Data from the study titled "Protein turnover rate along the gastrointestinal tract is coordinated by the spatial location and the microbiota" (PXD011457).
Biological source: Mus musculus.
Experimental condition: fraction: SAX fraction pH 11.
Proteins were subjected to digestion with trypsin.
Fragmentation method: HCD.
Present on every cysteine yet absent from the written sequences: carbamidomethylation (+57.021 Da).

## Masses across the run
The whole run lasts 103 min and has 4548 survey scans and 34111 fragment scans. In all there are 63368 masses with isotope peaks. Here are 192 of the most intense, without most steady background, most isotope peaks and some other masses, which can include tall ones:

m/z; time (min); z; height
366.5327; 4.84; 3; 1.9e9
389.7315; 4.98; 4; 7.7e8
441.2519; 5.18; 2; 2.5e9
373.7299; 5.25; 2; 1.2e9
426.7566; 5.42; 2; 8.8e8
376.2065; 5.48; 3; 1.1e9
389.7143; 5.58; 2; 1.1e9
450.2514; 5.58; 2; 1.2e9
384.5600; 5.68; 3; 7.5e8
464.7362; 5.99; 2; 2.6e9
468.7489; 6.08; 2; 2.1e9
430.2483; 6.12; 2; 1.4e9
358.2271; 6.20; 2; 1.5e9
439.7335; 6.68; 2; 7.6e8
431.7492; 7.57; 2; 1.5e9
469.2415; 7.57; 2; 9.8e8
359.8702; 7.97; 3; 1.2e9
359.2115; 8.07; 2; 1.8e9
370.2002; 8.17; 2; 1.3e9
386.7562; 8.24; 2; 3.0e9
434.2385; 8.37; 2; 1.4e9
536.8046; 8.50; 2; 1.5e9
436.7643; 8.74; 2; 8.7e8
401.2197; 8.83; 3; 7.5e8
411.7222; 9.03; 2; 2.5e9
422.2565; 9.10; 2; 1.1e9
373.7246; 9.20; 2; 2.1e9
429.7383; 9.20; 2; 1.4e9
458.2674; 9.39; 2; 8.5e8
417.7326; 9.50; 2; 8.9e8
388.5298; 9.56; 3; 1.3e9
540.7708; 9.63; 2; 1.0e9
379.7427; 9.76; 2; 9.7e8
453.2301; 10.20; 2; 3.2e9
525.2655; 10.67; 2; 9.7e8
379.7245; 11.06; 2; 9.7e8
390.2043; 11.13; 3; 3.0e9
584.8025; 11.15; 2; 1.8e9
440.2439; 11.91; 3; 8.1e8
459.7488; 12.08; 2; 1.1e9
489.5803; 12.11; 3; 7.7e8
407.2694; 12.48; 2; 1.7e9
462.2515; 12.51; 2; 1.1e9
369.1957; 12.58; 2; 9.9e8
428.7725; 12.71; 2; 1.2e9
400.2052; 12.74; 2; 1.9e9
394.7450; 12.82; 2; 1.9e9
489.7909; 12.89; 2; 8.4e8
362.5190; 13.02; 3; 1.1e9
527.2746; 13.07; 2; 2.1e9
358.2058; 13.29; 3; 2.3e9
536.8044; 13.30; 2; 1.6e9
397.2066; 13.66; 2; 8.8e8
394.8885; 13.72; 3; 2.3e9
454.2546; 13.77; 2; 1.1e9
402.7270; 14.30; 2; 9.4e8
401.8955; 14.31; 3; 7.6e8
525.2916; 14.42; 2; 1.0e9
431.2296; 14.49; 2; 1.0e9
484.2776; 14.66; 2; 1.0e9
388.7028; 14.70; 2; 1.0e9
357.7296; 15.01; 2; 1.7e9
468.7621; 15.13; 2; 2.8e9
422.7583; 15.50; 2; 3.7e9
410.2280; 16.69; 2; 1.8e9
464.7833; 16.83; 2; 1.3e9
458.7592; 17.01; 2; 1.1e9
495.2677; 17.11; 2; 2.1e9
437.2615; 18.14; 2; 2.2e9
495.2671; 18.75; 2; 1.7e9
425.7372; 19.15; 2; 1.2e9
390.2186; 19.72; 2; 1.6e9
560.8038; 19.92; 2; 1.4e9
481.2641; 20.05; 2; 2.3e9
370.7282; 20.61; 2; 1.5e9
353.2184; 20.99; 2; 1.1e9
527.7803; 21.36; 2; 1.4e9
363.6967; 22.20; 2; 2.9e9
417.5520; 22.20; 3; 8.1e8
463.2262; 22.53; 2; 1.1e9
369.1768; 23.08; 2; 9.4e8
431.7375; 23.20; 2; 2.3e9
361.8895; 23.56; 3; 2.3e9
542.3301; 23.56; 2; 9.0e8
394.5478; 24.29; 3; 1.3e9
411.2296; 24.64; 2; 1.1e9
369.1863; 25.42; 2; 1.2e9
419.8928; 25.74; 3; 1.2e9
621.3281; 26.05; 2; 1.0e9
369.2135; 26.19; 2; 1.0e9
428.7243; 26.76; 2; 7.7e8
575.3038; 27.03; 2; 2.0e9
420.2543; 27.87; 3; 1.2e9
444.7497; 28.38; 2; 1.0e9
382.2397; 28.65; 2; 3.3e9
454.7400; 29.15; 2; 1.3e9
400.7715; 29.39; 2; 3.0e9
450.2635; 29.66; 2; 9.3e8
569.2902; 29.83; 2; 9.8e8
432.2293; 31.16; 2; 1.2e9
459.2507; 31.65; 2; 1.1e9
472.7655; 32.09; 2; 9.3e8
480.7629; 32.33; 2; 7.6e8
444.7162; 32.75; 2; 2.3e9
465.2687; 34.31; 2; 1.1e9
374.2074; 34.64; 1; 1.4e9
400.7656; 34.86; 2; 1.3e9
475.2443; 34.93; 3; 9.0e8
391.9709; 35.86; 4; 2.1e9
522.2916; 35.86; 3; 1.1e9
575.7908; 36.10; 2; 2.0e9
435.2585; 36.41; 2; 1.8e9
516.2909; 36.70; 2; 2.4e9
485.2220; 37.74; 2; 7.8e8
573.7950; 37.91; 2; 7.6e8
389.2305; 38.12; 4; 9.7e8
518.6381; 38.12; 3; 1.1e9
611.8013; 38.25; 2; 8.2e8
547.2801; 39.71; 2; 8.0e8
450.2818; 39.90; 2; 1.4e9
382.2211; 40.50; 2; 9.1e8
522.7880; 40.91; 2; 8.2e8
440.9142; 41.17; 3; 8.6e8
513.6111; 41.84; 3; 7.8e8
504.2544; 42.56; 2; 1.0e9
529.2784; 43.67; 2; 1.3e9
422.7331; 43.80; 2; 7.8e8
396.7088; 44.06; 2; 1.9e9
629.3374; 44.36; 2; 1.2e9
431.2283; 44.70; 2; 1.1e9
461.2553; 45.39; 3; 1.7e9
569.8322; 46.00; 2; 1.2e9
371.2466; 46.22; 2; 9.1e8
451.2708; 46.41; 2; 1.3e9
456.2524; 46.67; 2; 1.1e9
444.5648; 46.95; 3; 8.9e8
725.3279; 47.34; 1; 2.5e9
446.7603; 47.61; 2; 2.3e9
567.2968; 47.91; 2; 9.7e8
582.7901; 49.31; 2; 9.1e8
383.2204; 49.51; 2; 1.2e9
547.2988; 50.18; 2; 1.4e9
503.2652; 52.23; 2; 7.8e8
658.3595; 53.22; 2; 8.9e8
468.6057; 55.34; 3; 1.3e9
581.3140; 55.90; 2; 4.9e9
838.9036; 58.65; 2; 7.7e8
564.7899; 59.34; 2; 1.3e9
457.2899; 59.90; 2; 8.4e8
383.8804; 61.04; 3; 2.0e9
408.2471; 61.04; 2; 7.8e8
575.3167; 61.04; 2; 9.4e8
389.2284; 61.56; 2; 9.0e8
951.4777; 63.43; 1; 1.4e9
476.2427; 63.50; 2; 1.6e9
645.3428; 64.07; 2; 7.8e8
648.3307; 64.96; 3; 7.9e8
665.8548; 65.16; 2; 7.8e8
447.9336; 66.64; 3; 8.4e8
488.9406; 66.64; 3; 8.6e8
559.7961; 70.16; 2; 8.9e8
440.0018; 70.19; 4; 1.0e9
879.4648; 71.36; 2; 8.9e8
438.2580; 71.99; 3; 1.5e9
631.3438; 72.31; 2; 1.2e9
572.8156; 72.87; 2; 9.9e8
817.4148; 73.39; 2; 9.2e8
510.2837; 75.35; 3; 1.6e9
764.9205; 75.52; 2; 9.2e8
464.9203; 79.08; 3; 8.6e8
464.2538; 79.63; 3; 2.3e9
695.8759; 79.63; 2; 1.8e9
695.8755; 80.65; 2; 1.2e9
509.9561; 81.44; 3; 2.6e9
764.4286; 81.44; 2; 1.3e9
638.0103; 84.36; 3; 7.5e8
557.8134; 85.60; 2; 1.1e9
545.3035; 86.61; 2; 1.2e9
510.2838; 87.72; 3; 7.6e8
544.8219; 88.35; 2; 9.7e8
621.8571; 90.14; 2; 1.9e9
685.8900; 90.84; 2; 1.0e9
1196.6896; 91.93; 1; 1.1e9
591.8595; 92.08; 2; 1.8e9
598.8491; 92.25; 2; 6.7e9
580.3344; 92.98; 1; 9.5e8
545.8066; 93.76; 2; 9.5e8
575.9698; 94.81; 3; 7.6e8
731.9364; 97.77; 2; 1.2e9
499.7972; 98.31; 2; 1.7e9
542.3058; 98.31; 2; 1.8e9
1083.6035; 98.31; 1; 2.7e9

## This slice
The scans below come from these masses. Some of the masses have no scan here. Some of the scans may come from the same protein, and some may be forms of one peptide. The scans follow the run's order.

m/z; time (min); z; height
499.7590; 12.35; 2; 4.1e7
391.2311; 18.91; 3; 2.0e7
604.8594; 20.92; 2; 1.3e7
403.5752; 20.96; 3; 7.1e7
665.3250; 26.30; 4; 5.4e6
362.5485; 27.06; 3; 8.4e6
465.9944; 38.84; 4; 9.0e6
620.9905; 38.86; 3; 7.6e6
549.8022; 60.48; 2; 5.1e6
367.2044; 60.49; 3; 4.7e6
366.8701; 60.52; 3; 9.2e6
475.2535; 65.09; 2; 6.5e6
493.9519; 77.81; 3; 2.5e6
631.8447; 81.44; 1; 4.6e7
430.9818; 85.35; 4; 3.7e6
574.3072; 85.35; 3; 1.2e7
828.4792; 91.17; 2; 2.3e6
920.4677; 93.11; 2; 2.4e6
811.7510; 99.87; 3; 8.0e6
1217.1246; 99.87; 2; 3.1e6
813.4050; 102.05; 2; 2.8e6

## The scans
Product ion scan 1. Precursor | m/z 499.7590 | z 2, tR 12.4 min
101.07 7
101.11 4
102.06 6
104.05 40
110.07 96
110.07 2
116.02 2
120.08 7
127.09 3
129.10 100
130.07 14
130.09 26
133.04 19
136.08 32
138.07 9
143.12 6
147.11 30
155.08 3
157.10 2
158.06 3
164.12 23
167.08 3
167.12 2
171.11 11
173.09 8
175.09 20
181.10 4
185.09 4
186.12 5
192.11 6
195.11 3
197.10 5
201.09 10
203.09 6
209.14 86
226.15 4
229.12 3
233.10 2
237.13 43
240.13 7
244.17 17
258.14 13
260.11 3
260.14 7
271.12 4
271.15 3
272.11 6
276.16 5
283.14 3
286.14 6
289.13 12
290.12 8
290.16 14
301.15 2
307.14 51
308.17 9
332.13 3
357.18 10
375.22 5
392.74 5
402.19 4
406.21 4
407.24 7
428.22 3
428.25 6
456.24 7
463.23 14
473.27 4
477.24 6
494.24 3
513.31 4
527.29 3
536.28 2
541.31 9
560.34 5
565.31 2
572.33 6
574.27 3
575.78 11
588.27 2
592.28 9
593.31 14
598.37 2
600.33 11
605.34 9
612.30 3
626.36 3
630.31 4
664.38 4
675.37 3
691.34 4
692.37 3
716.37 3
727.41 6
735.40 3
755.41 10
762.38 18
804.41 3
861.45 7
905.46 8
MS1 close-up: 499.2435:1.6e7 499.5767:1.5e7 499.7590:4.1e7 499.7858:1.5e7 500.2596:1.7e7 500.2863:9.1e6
Top hit: HVAVEGVCK (confident)
Source protein: Proprotein convertase subtilisin/kexin type 5 (Pcsk5, Q04592)
Fragment annotation: y_1 = 147.11; y_2 = 307.14; y_3 = 406.21; y_4 = 463.23; y_5 = 592.28; y_6 = 691.34; y_7 = 762.38; y_8 = 861.45; b_2 = 237.13; b_3 = 308.17; b_4 = 407.24; b_5 = 536.28; b_6 = 593.31; b_7 = 692.37; y_1-H2O = 129.10; y_1-NH3 = 130.09; y_2-H2O = 289.13; y_2-NH3 = 290.12; y_5-H2O = 574.27; b_3-H2O = 290.16; a_2 = 209.14; a_6 = 565.31; a_7 = 664.38; int VA-CO = 143.12; int GV = 157.10; int VA = 171.11; int VE = 229.12; int VC = 260.11; int VEG = 286.14; int AVEG = 357.18; immonium K = 101.11; immonium E = 102.06; immonium H = 110.07; immonium C(cam) = 133.04

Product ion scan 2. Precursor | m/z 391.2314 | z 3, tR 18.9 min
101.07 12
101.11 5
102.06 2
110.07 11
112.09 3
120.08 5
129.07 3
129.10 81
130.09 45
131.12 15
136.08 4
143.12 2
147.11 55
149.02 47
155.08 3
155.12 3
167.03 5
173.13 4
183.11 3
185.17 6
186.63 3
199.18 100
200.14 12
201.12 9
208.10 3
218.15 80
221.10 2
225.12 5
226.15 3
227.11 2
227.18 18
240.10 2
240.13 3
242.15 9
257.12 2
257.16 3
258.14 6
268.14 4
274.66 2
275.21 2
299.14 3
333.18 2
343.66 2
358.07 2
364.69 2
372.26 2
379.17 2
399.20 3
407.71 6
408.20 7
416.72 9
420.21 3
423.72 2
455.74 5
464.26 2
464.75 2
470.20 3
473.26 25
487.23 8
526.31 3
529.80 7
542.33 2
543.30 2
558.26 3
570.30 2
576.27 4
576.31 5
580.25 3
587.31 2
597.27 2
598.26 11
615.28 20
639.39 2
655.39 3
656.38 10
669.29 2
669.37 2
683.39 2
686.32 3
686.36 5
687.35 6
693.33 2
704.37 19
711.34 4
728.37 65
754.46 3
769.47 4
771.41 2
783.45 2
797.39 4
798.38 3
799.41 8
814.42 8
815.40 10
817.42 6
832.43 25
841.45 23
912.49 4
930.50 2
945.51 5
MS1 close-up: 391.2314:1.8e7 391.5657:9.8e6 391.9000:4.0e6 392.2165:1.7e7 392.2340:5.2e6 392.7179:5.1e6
Top hit: LLLQQRSDAK (confident)
Source protein: Isopentenyl-diphosphate Delta-isomerase 1 (Idi1, P58044)
Fragment annotation: y_1 = 147.11; y_2 = 218.15; y_3 = 333.18; y_4 = 420.21; y_5 = 576.31; y_6 = 704.37; y_7 = 832.43; y_7^2 = 416.72; y_8 = 945.51; y_8^2 = 473.26; y_9^2 = 529.80; b_2 = 227.18; y_1-H2O = 129.10; y_1-NH3 = 130.09; y_2-H2O = 200.14; y_2-NH3 = 201.12; y_6-H2O = 686.36; y_7-H2O = 814.42; y_7-NH3 = 815.40; y_7-H2O^2 = 407.71; y_7-NH3^2 = 408.20; y_8-H2O^2 = 464.26; y_8-NH3^2 = 464.75; a_2 = 199.18; int LQ = 242.15; int QQ = 257.12; int QRSD = 487.23; int LQQR = 526.31; immonium Q = 101.07; immonium K = 101.11; immonium R-NH3 = 112.09

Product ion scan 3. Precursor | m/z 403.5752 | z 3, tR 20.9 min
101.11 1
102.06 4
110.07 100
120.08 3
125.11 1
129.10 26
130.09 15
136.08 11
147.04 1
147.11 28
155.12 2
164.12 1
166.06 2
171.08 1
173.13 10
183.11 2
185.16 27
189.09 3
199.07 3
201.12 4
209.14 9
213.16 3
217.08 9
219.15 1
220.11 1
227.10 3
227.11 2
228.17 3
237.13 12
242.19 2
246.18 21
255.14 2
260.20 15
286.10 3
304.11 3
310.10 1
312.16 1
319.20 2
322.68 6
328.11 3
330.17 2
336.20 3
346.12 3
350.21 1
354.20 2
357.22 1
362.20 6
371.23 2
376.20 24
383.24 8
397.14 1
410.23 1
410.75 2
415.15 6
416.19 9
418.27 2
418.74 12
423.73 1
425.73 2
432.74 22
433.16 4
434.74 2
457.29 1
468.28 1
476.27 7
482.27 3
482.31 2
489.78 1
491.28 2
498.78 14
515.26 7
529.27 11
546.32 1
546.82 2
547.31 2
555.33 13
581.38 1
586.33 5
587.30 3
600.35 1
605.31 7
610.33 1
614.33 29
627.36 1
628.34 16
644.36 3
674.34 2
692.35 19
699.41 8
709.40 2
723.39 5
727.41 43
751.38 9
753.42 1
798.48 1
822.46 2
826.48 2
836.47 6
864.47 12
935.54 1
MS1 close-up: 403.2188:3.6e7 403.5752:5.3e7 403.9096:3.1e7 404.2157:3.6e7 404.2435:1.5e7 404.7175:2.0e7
Top hit: VLSRGDVVHVK (confident)
Source protein: Inorganic pyrophosphatase 2, mitochondrial (Ppa2, Q91VM9)
Fragment annotation: y_1 = 147.11; y_2 = 246.18; y_3 = 383.24; y_4 = 482.31; y_5 = 581.38; y_7 = 753.42; y_9^2 = 498.78; y_10^2 = 555.33; b_2 = 213.16; b_6 = 628.34; b_7 = 727.41; b_8 = 826.48; b_9^2 = 482.27; y_1-H2O = 129.10; y_1-NH3 = 130.09; y_2-H2O = 228.17; y_9-H2O^2 = 489.78; y_10-H2O^2 = 546.32; b_6-H2O = 610.33; b_7-H2O = 709.40; a_2 = 185.16; a_6 = 600.35; a_7 = 699.41; a_8 = 798.48; int LS-CO = 173.13; int LS-H2O = 183.11; int LS = 201.12; int VH-CO = 209.14; int VH = 237.13; int VVH = 336.20; int LSR = 357.22; int SRGD = 416.19; immonium K = 101.11; immonium H = 110.07; y_10-H2O^2 M+1 = 546.82

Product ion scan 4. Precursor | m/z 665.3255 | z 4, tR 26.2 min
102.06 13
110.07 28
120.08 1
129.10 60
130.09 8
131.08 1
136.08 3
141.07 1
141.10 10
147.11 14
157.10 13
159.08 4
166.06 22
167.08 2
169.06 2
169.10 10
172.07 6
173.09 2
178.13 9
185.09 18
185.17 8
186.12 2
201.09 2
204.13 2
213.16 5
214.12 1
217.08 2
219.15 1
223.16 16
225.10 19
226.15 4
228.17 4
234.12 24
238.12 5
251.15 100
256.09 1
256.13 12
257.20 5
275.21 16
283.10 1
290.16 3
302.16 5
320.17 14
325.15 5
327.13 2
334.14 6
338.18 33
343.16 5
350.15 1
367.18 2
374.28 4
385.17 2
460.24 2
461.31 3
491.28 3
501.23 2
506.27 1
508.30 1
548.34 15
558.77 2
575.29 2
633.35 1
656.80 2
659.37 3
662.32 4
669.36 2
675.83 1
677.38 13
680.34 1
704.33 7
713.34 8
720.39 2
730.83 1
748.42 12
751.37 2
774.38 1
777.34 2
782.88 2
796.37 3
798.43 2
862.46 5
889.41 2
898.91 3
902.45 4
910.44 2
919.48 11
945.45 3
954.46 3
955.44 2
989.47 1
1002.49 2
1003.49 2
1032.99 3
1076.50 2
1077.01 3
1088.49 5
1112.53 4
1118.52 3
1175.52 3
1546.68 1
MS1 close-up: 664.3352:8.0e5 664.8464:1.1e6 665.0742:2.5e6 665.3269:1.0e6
Top hit: LHSPASSASTARDSGPSEGNAESSVKK via the M+1 peak (confident)
Source protein: TBC1 domain family member 8B (Tbc1d8b, A3KGB4)
Fragment annotation: y_1 = 147.11; y_2 = 275.21; y_3 = 374.28; y_4 = 461.31; y_5 = 548.34; y_6 = 677.38; y_7 = 748.42; y_8 = 862.46; y_9 = 919.48; y_9^2 = 460.24; y_18^2 = 910.44; y_20^2 = 989.47; y_21^2 = 1032.99; y_22^2 = 1076.50; b_2 = 251.15; b_3 = 338.18; b_5 = 506.27; b_7 = 680.34; b_8 = 751.37; b_15^2 = 713.34; b_20^2 = 955.44; y_1-H2O = 129.10; y_1-NH3 = 130.09; y_2-H2O = 257.20; y_6-H2O = 659.37; y_9-NH3 = 902.45; y_19-NH3^2 = 945.45; b_3-H2O = 320.17; b_6-H2O = 575.29; b_7-H2O = 662.32; b_8-H2O^2 = 367.18; b_14-H2O^2 = 675.83; b_15-H2O^2 = 704.33; b_17-H2O^2 = 796.37; b_19-H2O^2 = 889.41; a_2 = 223.16; int AS-CO = 131.08; int AS-H2O = 141.07; int PA-CO = 141.10; int SP-CO = 157.10; int AS = 159.08; int SP-H2O = 167.08; int PA = 169.10; int GN = 172.07; int TA = 173.09; int SP = 185.09; int AE = 201.09; int SE = 217.08; int HS = 225.10; int VK = 228.17; int SPA-H2O = 238.12; int SPA = 256.13; int SPAS = 343.16; int PASSAS = 501.23; immonium E = 102.06; immonium H = 110.07; y_22^2 M+1 = 1077.01

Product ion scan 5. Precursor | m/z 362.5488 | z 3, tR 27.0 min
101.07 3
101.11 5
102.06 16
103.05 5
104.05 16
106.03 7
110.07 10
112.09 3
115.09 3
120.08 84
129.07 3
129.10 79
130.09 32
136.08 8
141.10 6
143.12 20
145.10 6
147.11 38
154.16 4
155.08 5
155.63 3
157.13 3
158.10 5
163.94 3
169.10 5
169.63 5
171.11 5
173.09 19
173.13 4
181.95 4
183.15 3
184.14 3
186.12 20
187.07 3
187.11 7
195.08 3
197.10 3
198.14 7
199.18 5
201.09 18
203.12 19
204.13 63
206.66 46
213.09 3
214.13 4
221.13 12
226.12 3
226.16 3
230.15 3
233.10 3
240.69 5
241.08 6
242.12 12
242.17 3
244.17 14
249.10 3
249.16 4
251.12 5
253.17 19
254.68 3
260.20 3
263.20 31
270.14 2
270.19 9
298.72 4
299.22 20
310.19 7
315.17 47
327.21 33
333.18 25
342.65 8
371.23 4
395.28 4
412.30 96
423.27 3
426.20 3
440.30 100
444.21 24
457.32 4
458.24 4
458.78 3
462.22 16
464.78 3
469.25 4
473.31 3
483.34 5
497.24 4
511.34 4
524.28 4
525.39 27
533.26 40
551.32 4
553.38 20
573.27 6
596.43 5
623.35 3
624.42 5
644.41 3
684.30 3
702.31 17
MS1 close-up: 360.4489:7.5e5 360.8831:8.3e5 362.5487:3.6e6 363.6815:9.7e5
Top hit: IRGLIAEEGK (confident)
Source protein: TBC1 domain family member 8B (Tbc1d8b, A3KGB4)
Fragment annotation: y_1 = 147.11; y_2 = 204.13; y_3 = 333.18; y_4 = 462.22; y_5 = 533.26; b_2 = 270.19; b_3 = 327.21; b_4 = 440.30; b_5 = 553.38; b_6 = 624.42; y_1-H2O = 129.10; y_1-NH3 = 130.09; y_2-H2O = 186.12; y_2-NH3 = 187.11; y_3-H2O = 315.17; y_4-H2O = 444.21; b_2-NH3 = 253.17; b_3-NH3 = 310.19; b_4-NH3 = 423.27; a_3 = 299.22; a_4 = 412.30; a_5 = 525.39; a_6 = 596.43; immonium K = 101.11; immonium E = 102.06; immonium R-NH3 = 112.09

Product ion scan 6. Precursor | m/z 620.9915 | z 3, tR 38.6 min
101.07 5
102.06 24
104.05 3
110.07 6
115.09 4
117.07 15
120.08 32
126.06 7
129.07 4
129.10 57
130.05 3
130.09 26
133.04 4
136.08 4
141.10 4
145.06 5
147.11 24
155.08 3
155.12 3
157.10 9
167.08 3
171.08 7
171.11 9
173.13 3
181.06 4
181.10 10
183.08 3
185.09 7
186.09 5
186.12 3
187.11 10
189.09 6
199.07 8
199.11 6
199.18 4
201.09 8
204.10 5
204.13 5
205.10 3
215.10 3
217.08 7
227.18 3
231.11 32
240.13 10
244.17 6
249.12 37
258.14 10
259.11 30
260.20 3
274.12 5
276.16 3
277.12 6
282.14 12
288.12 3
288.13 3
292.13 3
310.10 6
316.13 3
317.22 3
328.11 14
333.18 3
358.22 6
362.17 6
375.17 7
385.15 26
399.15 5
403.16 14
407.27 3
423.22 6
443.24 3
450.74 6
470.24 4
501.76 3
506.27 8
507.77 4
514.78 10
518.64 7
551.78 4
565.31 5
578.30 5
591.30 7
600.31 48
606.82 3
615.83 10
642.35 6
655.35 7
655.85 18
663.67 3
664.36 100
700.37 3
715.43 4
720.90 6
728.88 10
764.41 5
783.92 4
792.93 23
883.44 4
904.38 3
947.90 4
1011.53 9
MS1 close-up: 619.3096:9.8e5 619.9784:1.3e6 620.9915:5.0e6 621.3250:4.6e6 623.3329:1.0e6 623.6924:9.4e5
Top hit: EFGSLPTTPSEQRQRK (confident)
Source protein: Syntaxin-7 (Stx7, Q8BH40)
Fragment annotation: y_1 = 147.11; y_5 = 715.43; y_5^2 = 358.22; y_8^2 = 514.78; y_9^2 = 565.31; y_10^2 = 615.83; y_11^2 = 664.36; y_12^2 = 720.90; y_13^2 = 764.41; y_14^2 = 792.93; b_2 = 277.12; y_1-H2O = 129.10; y_1-NH3 = 130.09; y_8-NH3 = 1011.53; y_8-NH3^2 = 506.27; y_10-H2O^2 = 606.82; y_11-H2O^2 = 655.35; y_11-NH3^2 = 655.85; y_14-H2O^2 = 783.92; b_2-H2O = 259.11; b_3-H2O = 316.13; b_4-H2O = 403.16; a_1 = 102.06; a_2 = 249.12; int GS-CO = 117.07; int GS = 145.06; int PS-CO = 157.10; int PS-H2O = 167.08; int PT-CO = 171.11; int PT-H2O = 181.10; int PS = 185.09; int SE-CO = 189.09; int SE-H2O = 199.07; int PT = 199.11; int FG = 205.10; int SE = 217.08; int GSL-H2O = 240.13; int GSL = 258.14; int FGS-H2O = 274.12; int FGS = 292.13; immonium Q = 101.07; immonium F = 120.08

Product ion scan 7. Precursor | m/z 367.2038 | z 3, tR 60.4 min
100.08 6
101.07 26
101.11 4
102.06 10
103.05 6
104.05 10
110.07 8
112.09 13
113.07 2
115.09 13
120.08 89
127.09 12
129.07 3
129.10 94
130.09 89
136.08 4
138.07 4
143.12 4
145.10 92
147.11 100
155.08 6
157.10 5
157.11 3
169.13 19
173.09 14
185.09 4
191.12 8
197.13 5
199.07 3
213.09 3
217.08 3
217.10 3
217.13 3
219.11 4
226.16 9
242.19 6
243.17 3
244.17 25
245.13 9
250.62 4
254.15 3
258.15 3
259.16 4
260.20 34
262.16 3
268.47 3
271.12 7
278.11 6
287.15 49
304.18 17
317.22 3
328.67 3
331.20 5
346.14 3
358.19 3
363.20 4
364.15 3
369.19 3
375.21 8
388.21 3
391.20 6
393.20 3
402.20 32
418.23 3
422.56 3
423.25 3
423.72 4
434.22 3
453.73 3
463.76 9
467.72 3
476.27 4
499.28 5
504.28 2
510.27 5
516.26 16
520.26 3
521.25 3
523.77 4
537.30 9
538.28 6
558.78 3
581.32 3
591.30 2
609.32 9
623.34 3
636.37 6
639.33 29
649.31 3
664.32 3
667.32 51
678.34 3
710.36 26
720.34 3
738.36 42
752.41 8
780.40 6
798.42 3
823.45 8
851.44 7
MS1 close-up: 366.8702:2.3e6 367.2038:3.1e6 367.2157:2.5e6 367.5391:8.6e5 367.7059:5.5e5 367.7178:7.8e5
Top hit: TAFRFSELK via the M+1 peak (confident)
Source protein: TBC1 domain family member 8B (Tbc1d8b, A3KGB4)
Fragment annotation: y_1 = 147.11; y_2 = 260.20; y_4 = 476.27; y_7^2 = 463.76; y_8^2 = 499.28; b_2 = 173.09; b_6 = 710.36; y_1-H2O = 129.10; y_1-NH3 = 130.09; y_2-H2O = 242.19; y_2-NH3 = 243.17; b_2-H2O = 155.08; a_2 = 145.10; int FSE-H2O = 346.14; int FSE = 364.15; int AFR = 375.21; int FRFS = 538.28; immonium K = 101.11; immonium E = 102.06; immonium R-NH3 = 112.09; immonium F = 120.08

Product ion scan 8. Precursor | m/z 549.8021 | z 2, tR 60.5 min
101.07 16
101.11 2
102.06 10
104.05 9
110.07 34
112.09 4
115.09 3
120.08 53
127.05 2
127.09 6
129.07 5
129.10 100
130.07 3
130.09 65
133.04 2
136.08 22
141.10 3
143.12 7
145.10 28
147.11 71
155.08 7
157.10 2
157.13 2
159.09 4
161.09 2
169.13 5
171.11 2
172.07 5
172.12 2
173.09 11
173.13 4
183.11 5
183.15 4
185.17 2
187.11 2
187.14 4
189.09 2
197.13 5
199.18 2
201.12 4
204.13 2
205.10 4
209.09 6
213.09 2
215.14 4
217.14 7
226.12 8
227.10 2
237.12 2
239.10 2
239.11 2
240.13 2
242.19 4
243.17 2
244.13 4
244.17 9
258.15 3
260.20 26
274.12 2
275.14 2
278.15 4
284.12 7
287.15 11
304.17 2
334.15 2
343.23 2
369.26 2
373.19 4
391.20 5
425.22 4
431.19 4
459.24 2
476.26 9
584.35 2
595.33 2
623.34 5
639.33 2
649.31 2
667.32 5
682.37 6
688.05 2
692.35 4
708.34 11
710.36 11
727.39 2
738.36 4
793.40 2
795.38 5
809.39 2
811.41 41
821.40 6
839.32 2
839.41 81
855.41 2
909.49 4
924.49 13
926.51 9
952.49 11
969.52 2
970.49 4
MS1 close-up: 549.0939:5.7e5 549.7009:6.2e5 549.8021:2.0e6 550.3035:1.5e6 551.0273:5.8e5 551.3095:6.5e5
Top hit: TAFRFSELK (confident)
Source protein: TBC1 domain family member 8B (Tbc1d8b, A3KGB4)
Fragment annotation: y_1 = 147.11; y_2 = 260.20; y_7 = 926.51; b_2 = 173.09; b_4 = 476.26; b_6 = 710.36; b_7 = 839.41; b_8 = 952.49; y_1-H2O = 129.10; y_1-NH3 = 130.09; y_2-H2O = 242.19; y_2-NH3 = 243.17; y_7-NH3 = 909.49; b_2-H2O = 155.08; b_4-NH3 = 459.24; b_6-H2O = 692.35; b_7-H2O = 821.40; a_2 = 145.10; a_6 = 682.37; a_7 = 811.41; a_8 = 924.49; immonium K = 101.11; immonium E = 102.06; immonium R-NH3 = 112.09; immonium F = 120.08

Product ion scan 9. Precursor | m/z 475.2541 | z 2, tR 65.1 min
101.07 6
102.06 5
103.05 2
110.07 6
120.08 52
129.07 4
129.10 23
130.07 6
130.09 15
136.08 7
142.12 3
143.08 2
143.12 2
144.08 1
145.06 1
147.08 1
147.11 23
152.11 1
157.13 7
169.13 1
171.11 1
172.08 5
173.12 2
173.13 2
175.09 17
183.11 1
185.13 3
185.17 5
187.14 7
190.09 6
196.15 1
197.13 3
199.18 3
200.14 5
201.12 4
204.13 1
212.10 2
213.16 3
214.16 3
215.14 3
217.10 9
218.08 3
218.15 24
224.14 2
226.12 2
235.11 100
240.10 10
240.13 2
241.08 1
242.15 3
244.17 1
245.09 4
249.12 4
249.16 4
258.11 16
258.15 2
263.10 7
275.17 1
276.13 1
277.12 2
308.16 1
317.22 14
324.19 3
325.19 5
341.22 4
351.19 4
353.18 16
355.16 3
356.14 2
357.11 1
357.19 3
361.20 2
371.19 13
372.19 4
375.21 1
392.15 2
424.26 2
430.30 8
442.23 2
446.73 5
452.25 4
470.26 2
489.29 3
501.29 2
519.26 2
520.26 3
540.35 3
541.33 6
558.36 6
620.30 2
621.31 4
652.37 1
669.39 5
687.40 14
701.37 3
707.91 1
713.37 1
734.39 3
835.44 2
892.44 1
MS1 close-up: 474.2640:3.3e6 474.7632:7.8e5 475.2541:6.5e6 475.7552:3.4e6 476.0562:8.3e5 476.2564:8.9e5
Top hit: DFEQLVAK (confident)
Source protein: TBC1 domain family member 8B (Tbc1d8b, A3KGB4)
Fragment annotation: y_1 = 147.11; y_2 = 218.15; y_3 = 317.22; y_4 = 430.30; y_5 = 558.36; y_6 = 687.40; b_2 = 263.10; b_3 = 392.15; y_1-H2O = 129.10; y_1-NH3 = 130.09; y_2-H2O = 200.14; y_2-NH3 = 201.12; y_5-NH3 = 541.33; y_6-H2O = 669.39; b_2-H2O = 245.09; a_2 = 235.11; int VA-CO = 143.12; int VA = 171.11; int LV-CO = 185.17; int LV = 213.16; int QL-CO = 214.16; int EQ-H2O = 240.10; int QL = 242.15; int FE-CO = 249.12; int EQ = 258.11; int FE = 277.12; int QLV = 341.22; int EQL-H2O = 353.18; int EQL = 371.19; int EQLV = 470.26; immonium Q = 101.07; immonium E = 102.06; immonium F = 120.08

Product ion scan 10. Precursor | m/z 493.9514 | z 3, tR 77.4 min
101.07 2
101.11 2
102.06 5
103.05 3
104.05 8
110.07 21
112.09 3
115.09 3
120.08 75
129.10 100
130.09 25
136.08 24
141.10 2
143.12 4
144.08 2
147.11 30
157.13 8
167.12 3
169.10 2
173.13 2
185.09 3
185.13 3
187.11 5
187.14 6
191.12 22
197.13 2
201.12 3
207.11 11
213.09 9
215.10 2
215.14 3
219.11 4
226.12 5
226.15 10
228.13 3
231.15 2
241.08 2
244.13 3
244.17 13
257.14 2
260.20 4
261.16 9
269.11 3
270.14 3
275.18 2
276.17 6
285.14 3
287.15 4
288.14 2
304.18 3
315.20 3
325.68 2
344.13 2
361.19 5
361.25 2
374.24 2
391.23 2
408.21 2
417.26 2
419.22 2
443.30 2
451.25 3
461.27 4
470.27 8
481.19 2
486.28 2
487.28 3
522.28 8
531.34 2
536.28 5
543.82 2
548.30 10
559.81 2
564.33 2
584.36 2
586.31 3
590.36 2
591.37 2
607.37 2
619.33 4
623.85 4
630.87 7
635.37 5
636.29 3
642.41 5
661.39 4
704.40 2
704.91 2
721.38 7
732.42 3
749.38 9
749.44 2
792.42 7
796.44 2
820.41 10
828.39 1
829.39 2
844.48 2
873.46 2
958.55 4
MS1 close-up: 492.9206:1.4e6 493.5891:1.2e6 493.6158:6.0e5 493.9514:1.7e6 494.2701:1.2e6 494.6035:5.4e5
Top hit: AFFRLPKEETLK via the M+1 peak (confident)
Source protein: TBC1 domain family member 8B (Tbc1d8b, A3KGB4)
Fragment annotation: y_1 = 147.11; y_2 = 260.20; y_3 = 361.25; y_5 = 619.33; y_7 = 844.48; y_10^2 = 630.87; y_11^2 = 704.40; b_2 = 219.11; b_4 = 522.28; b_5 = 635.37; b_6 = 732.42; b_9^2 = 559.81; y_1-H2O = 129.10; y_1-NH3 = 130.09; b_8-H2O^2 = 486.28; a_2 = 191.12; a_5 = 607.37; int FRL = 417.26; int FFR = 451.25; int FFRL = 564.33; immonium K = 101.11; immonium E = 102.06; immonium R-NH3 = 112.09; immonium F = 120.08; y_11^2 M+1 = 704.91

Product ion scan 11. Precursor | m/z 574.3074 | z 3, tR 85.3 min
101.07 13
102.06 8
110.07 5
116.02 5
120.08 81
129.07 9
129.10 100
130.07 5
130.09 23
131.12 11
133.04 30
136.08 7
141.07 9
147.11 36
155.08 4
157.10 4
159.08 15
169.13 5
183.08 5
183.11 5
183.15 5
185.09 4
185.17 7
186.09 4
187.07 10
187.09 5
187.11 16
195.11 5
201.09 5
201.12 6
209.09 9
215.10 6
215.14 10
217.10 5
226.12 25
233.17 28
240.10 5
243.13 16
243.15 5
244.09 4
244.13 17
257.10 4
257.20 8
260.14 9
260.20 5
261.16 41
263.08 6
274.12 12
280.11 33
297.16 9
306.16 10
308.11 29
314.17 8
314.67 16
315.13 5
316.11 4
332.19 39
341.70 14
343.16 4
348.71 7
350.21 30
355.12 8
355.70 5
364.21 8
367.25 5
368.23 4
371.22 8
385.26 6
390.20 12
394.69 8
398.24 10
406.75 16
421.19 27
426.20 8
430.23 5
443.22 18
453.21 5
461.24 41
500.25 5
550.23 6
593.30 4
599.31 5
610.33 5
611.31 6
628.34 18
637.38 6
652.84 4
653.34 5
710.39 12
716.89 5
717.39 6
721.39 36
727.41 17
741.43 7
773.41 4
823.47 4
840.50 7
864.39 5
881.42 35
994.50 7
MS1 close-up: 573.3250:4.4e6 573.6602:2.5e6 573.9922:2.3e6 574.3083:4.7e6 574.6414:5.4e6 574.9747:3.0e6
Top hit: KKQQDVLCFLEANK (confident)
Source protein: Adapter Sh3bgrl (Sh3bgrl, Q9JJU8)
Fragment annotation: y_1 = 147.11; y_2 = 261.16; y_3 = 332.19; y_4 = 461.24; y_6 = 721.39; y_7 = 881.42; y_8 = 994.50; b_2 = 257.20; b_2^2 = 129.10; b_3 = 385.26; b_5 = 628.34; b_5^2 = 314.67; b_6 = 727.41; b_6^2 = 364.21; b_7 = 840.50; y_1-NH3 = 130.09; y_2-H2O = 243.15; y_2-NH3 = 244.13; y_4-H2O = 443.22; y_7-NH3 = 864.39; b_3-H2O = 367.25; b_3-NH3 = 368.23; b_5-H2O = 610.33; b_5-NH3 = 611.31; b_5-NH3^2 = 306.16; b_6-NH3 = 710.39; b_6-NH3^2 = 355.70; b_7-NH3 = 823.47; int EA-H2O = 183.08; int AN = 186.09; int DV-CO = 187.11; int EA = 201.09; int DV = 215.10; int LE-CO = 215.14; int LE = 243.13; int QD = 244.09; int LC = 274.12; int CF-CO = 280.11; int CF = 308.11; int LEA = 314.17; int EAN = 315.13; int QDV = 343.16; int FLE = 390.20; int LCF = 421.19; int KQQD = 500.25; int CFLE = 550.23; immonium Q = 101.07; immonium E = 102.06; immonium F = 120.08; immonium C(cam) = 133.04

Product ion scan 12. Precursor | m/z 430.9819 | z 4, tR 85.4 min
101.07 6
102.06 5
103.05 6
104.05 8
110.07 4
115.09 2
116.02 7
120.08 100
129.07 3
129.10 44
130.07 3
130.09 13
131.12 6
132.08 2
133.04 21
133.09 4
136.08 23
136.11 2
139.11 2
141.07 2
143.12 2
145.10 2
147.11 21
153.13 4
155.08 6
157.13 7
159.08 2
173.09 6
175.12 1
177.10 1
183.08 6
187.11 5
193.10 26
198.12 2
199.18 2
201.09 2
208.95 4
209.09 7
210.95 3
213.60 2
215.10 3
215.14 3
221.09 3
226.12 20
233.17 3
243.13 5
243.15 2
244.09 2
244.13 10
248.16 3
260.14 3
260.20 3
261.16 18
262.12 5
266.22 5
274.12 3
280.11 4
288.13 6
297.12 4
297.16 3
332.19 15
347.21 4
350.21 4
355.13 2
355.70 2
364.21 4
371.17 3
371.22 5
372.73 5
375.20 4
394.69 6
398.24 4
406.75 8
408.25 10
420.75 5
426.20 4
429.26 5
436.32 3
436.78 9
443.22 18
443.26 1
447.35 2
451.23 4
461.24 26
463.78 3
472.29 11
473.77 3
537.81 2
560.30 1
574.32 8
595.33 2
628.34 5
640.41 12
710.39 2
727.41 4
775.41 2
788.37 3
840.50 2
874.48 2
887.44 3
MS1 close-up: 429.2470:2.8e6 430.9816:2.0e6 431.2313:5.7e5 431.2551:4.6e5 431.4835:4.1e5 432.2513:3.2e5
The same neutral mass as scan 11, at another charge and at about the same time. Recurring here: that scan's b_5, b_6, b_6^2, b_7, y_1, y_2, y_3 and y_4.
Top hit: KKQQDVLCFLEANK (confident)
Source protein: Adapter Sh3bgrl (Sh3bgrl, Q9JJU8)
Fragment annotation: y_1 = 147.11; y_2 = 261.16; y_3 = 332.19; y_4 = 461.24; y_5 = 574.32; b_2^2 = 129.10; b_5 = 628.34; b_6 = 727.41; b_6^2 = 364.21; b_7 = 840.50; b_7^2 = 420.75; y_1-NH3 = 130.09; y_2-H2O = 243.15; y_2-NH3 = 244.13; y_4-H2O = 443.22; b_6-NH3 = 710.39; b_6-NH3^2 = 355.70; int EA-CO = 173.09; int EA-H2O = 183.08; int DV-CO = 187.11; int EA = 201.09; int DV = 215.10; int LE-CO = 215.14; int LE = 243.13; int QD = 244.09; int LC = 274.12; immonium Q = 101.07; immonium E = 102.06; immonium F = 120.08; immonium C(cam) = 133.04

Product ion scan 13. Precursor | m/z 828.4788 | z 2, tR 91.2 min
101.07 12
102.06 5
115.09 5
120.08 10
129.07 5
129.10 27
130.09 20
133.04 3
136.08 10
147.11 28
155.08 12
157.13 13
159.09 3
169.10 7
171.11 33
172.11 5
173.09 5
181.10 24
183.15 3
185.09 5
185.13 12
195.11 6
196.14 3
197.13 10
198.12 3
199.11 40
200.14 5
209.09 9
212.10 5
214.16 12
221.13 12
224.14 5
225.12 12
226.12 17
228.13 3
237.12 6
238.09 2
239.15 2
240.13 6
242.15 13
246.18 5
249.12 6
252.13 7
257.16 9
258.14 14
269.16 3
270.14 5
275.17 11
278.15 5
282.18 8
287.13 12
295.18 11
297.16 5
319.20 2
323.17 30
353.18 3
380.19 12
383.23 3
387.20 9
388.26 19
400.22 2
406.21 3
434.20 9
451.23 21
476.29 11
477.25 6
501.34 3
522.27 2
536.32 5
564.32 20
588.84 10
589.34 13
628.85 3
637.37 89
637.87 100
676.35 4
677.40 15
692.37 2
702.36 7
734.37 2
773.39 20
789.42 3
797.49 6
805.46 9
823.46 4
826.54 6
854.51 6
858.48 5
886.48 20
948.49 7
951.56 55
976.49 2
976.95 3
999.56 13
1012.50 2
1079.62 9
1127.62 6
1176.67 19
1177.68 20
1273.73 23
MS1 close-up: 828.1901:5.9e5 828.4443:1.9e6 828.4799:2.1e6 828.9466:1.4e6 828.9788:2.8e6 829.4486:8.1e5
Top hit: ALPTPPGAPGPQAILQK (confident)
Source protein: WAS/WASL-interacting protein family member 3 (Wipf3, P0C7L0)
Fragment annotation: y_1 = 147.11; y_2 = 275.17; y_3 = 388.26; y_4 = 501.34; y_7 = 797.49; y_8 = 854.51; y_9 = 951.56; y_9^2 = 476.29; y_11 = 1079.62; y_12 = 1176.67; y_12^2 = 588.84; y_13 = 1273.73; y_13^2 = 637.37; b_2 = 185.13; b_3 = 282.18; b_4 = 383.23; y_1-H2O = 129.10; y_1-NH3 = 130.09; y_2-H2O = 257.16; y_2-NH3 = 258.14; y_13-NH3^2 = 628.85; a_2 = 157.13; int PGA = 226.12; int PPG = 252.13; int PQA = 297.16; int PPGA = 323.17; int TPPG = 353.18; int PGPQ = 380.19; int PGPQA = 451.23; int PPGAPG = 477.25; int PGPQAI = 564.32; immonium Q = 101.07; y_12^2 M+1 = 589.34; y_13^2 M+1 = 637.87; y_12 M+1 = 1177.68

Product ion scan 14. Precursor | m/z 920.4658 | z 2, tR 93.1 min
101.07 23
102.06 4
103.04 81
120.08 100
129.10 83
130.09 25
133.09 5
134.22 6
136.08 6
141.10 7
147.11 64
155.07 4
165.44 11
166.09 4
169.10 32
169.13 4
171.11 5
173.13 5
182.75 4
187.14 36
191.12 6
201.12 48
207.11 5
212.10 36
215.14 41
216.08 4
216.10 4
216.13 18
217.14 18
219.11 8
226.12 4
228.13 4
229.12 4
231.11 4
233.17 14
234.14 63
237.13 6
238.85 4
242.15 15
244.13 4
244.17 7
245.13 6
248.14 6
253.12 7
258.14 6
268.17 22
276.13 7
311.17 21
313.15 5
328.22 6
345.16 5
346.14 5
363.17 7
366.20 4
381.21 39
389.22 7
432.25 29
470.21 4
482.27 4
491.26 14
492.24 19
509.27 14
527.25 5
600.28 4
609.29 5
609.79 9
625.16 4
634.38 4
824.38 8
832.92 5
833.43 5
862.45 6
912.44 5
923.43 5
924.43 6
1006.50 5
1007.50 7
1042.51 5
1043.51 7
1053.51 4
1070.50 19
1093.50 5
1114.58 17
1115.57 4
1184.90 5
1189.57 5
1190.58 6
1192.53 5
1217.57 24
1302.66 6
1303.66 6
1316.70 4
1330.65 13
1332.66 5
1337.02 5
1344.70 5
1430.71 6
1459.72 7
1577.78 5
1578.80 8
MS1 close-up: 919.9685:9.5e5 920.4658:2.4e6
Top hit: DLPRMNQSQFIQFSK via the M+1 peak (confident)
Source protein: TBC1 domain family member 8B (Tbc1d8b, A3KGB4)
Fragment annotation: y_1 = 147.11; y_2 = 234.14; y_3 = 381.21; y_4 = 509.27; y_14^2 = 862.45; b_2 = 229.12; b_4 = 482.27; b_9 = 1070.50; b_10 = 1217.57; b_10^2 = 609.29; b_11 = 1330.65; y_1-H2O = 129.10; y_1-NH3 = 130.09; y_2-H2O = 216.13; y_4-H2O = 491.26; y_4-NH3 = 492.24; b_8-H2O = 924.43; b_10-H2O^2 = 600.28; a_2 = 201.12; a_9 = 1042.51; a_11 = 1302.66; int SQF-H2O = 345.16; int SQF = 363.17; int QFI = 389.22; immonium Q = 101.07; immonium F = 120.08; b_10^2 M+1 = 609.79; a_9 M+1 = 1043.51; a_11 M+1 = 1303.66

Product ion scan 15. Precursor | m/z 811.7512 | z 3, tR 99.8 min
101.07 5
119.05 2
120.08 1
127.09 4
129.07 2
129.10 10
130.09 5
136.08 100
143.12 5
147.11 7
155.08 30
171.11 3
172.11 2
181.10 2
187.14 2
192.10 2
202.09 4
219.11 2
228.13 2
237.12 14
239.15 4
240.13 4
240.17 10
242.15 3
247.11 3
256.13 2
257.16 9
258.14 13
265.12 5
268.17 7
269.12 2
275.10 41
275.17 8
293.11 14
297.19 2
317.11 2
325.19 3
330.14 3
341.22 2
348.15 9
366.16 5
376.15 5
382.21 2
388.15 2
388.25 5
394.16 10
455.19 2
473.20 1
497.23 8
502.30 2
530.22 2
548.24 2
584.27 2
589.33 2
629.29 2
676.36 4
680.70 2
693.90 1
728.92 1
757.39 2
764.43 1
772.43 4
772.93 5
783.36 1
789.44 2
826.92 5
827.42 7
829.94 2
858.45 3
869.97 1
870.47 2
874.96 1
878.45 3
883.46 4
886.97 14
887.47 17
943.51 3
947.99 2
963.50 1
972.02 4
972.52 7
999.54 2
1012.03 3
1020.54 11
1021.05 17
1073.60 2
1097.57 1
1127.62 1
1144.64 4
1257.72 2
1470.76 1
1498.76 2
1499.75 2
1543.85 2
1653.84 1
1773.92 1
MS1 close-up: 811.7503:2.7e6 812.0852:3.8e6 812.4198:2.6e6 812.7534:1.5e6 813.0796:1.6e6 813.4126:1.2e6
Top hit: [Acetyl]-SYTPGIGGDSAQLAQRISSNIQK (confident)
Source protein: Syntaxin-7 (Stx7, Q8BH40)
Fragment annotation: y_1 = 147.11; y_2 = 275.17; y_3 = 388.25; y_4 = 502.30; y_5 = 589.33; y_6 = 676.36; y_7 = 789.44; y_9 = 1073.60; y_10 = 1144.64; y_11 = 1257.72; y_13^2 = 728.92; y_14 = 1543.85; y_14^2 = 772.43; y_15^2 = 829.94; y_16^2 = 858.45; y_17^2 = 886.97; y_18^2 = 943.51; y_19^2 = 972.02; y_20^2 = 1020.54; y_20^3 = 680.70; b_2 = 293.11; b_3 = 394.16; b_5 = 548.24; y_1-H2O = 129.10; y_1-NH3 = 130.09; y_2-H2O = 257.16; y_2-NH3 = 258.14; y_10-NH3 = 1127.62; y_17-NH3^2 = 878.45; y_19-NH3^2 = 963.50; y_20-NH3^2 = 1012.03; b_2-H2O = 275.10; b_3-H2O = 376.15; b_4-H2O = 473.20; b_5-H2O = 530.22; a_2 = 265.12; a_3 = 366.16; int PG-CO = 127.09; int GI-CO = 143.12; int PG = 155.08; int GI = 171.11; int NI = 228.13; int QL = 242.15; int TPG = 256.13; int PGI = 268.17; int GGDS = 317.11; int PGIG = 325.19; int PGIGG = 382.21; int PGIGGD = 497.23; immonium Q = 101.07; immonium Y = 136.08; y_14^2 M+1 = 772.93; y_17^2 M+1 = 887.47; y_19^2 M+1 = 972.52; y_20^2 M+1 = 1021.05

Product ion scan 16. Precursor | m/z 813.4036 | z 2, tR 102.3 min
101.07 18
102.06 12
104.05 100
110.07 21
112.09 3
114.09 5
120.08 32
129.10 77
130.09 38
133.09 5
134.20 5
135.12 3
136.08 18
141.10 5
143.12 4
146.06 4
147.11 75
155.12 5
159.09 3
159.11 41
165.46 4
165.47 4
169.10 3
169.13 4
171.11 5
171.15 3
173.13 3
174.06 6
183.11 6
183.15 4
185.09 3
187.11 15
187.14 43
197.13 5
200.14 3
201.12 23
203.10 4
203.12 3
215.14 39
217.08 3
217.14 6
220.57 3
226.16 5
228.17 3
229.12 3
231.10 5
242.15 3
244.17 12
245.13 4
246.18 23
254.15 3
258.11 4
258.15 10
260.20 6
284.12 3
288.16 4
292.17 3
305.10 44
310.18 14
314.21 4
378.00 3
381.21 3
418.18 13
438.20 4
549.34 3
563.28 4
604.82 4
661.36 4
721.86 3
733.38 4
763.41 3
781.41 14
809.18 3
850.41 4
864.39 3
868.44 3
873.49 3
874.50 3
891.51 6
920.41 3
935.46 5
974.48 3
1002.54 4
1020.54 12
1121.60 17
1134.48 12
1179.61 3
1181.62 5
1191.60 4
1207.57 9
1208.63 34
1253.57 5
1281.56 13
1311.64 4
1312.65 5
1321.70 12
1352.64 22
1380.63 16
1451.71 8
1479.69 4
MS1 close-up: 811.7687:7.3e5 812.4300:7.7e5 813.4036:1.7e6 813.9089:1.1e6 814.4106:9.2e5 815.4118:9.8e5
Top hit: [Acetyl]-MMLSTEGREGFVVK (confident)
Source protein: Heterogeneous nuclear ribonucleoprotein H2 (Hnrnph2, P70333)
Fragment annotation: y_1 = 147.11; y_2 = 246.18; y_5 = 549.34; y_8 = 891.51; y_9 = 1020.54; y_10 = 1121.60; y_11 = 1208.63; y_11^2 = 604.82; y_12 = 1321.70; y_12^2 = 661.36; b_1 = 174.06; b_2 = 305.10; b_3 = 418.18; b_10 = 1134.48; b_11 = 1281.56; b_12 = 1380.63; b_13 = 1479.69; y_1-H2O = 129.10; y_1-NH3 = 130.09; y_2-H2O = 228.17; y_8-H2O = 873.49; y_9-H2O = 1002.54; y_11-NH3 = 1191.60; a_1 = 146.06; a_11 = 1253.57; a_12 = 1352.64; a_13 = 1451.71; int LS-CO = 173.13; int LS-H2O = 183.11; int LS = 201.12; int TE-CO = 203.10; int ML-CO = 217.14; int TE = 231.10; int ML = 245.13; immonium E = 102.06; immonium M = 104.05; immonium R-NH3 = 112.09; immonium F = 120.08; y_8-H2O M+1 = 874.50

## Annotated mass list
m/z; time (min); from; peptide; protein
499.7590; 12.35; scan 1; HVAVEGVCK; Pcsk5
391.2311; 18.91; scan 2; LLLQQRSDAK; Idi1
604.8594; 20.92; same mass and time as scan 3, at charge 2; VLSRGDVVHVK; Ppa2
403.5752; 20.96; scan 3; VLSRGDVVHVK; Ppa2
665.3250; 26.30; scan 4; LHSPASSASTARDSGPSEGNAESSVKK via the M+1 peak; Tbc1d8b
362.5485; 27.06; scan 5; IRGLIAEEGK; Tbc1d8b
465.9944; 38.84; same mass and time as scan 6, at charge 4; EFGSLPTTPSEQRQRK; Stx7
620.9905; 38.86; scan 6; EFGSLPTTPSEQRQRK; Stx7
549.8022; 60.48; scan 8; TAFRFSELK; Tbc1d8b
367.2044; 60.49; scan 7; TAFRFSELK via the M+1 peak; Tbc1d8b
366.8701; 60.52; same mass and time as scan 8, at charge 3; TAFRFSELK; Tbc1d8b
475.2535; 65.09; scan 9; DFEQLVAK; Tbc1d8b
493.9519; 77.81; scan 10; AFFRLPKEETLK via the M+1 peak; Tbc1d8b
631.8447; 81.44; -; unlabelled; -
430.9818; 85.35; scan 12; KKQQDVLCFLEANK; Sh3bgrl
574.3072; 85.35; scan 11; KKQQDVLCFLEANK; Sh3bgrl
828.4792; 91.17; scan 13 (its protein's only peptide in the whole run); ALPTPPGAPGPQAILQK; Wipf3 (rests on one peptide)
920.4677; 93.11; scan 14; DLPRMNQSQFIQFSK via the M+1 peak; Tbc1d8b
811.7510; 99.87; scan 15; [Acetyl]-SYTPGIGGDSAQLAQRISSNIQK; Stx7
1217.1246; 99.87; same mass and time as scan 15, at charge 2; [Acetyl]-SYTPGIGGDSAQLAQRISSNIQK; Stx7
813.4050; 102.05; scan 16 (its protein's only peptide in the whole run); [Acetyl]-MMLSTEGREGFVVK; Hnrnph2 (rests on one peptide)

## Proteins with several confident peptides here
- Scans 4, 5, 7, 8, 9, 10 and 14: 6 peptides of TBC1 domain family member 8B (Tbc1d8b, A3KGB4). These scans cover residues 119-128, 289-300, 367-383, 982-996 and 1032-1058 of its 1114 residues.
- Scans 6 and 15: 2 peptides of Syntaxin-7 (Stx7, Q8BH40). These scans cover residues 2-24 and 72-87 of its 261 residues.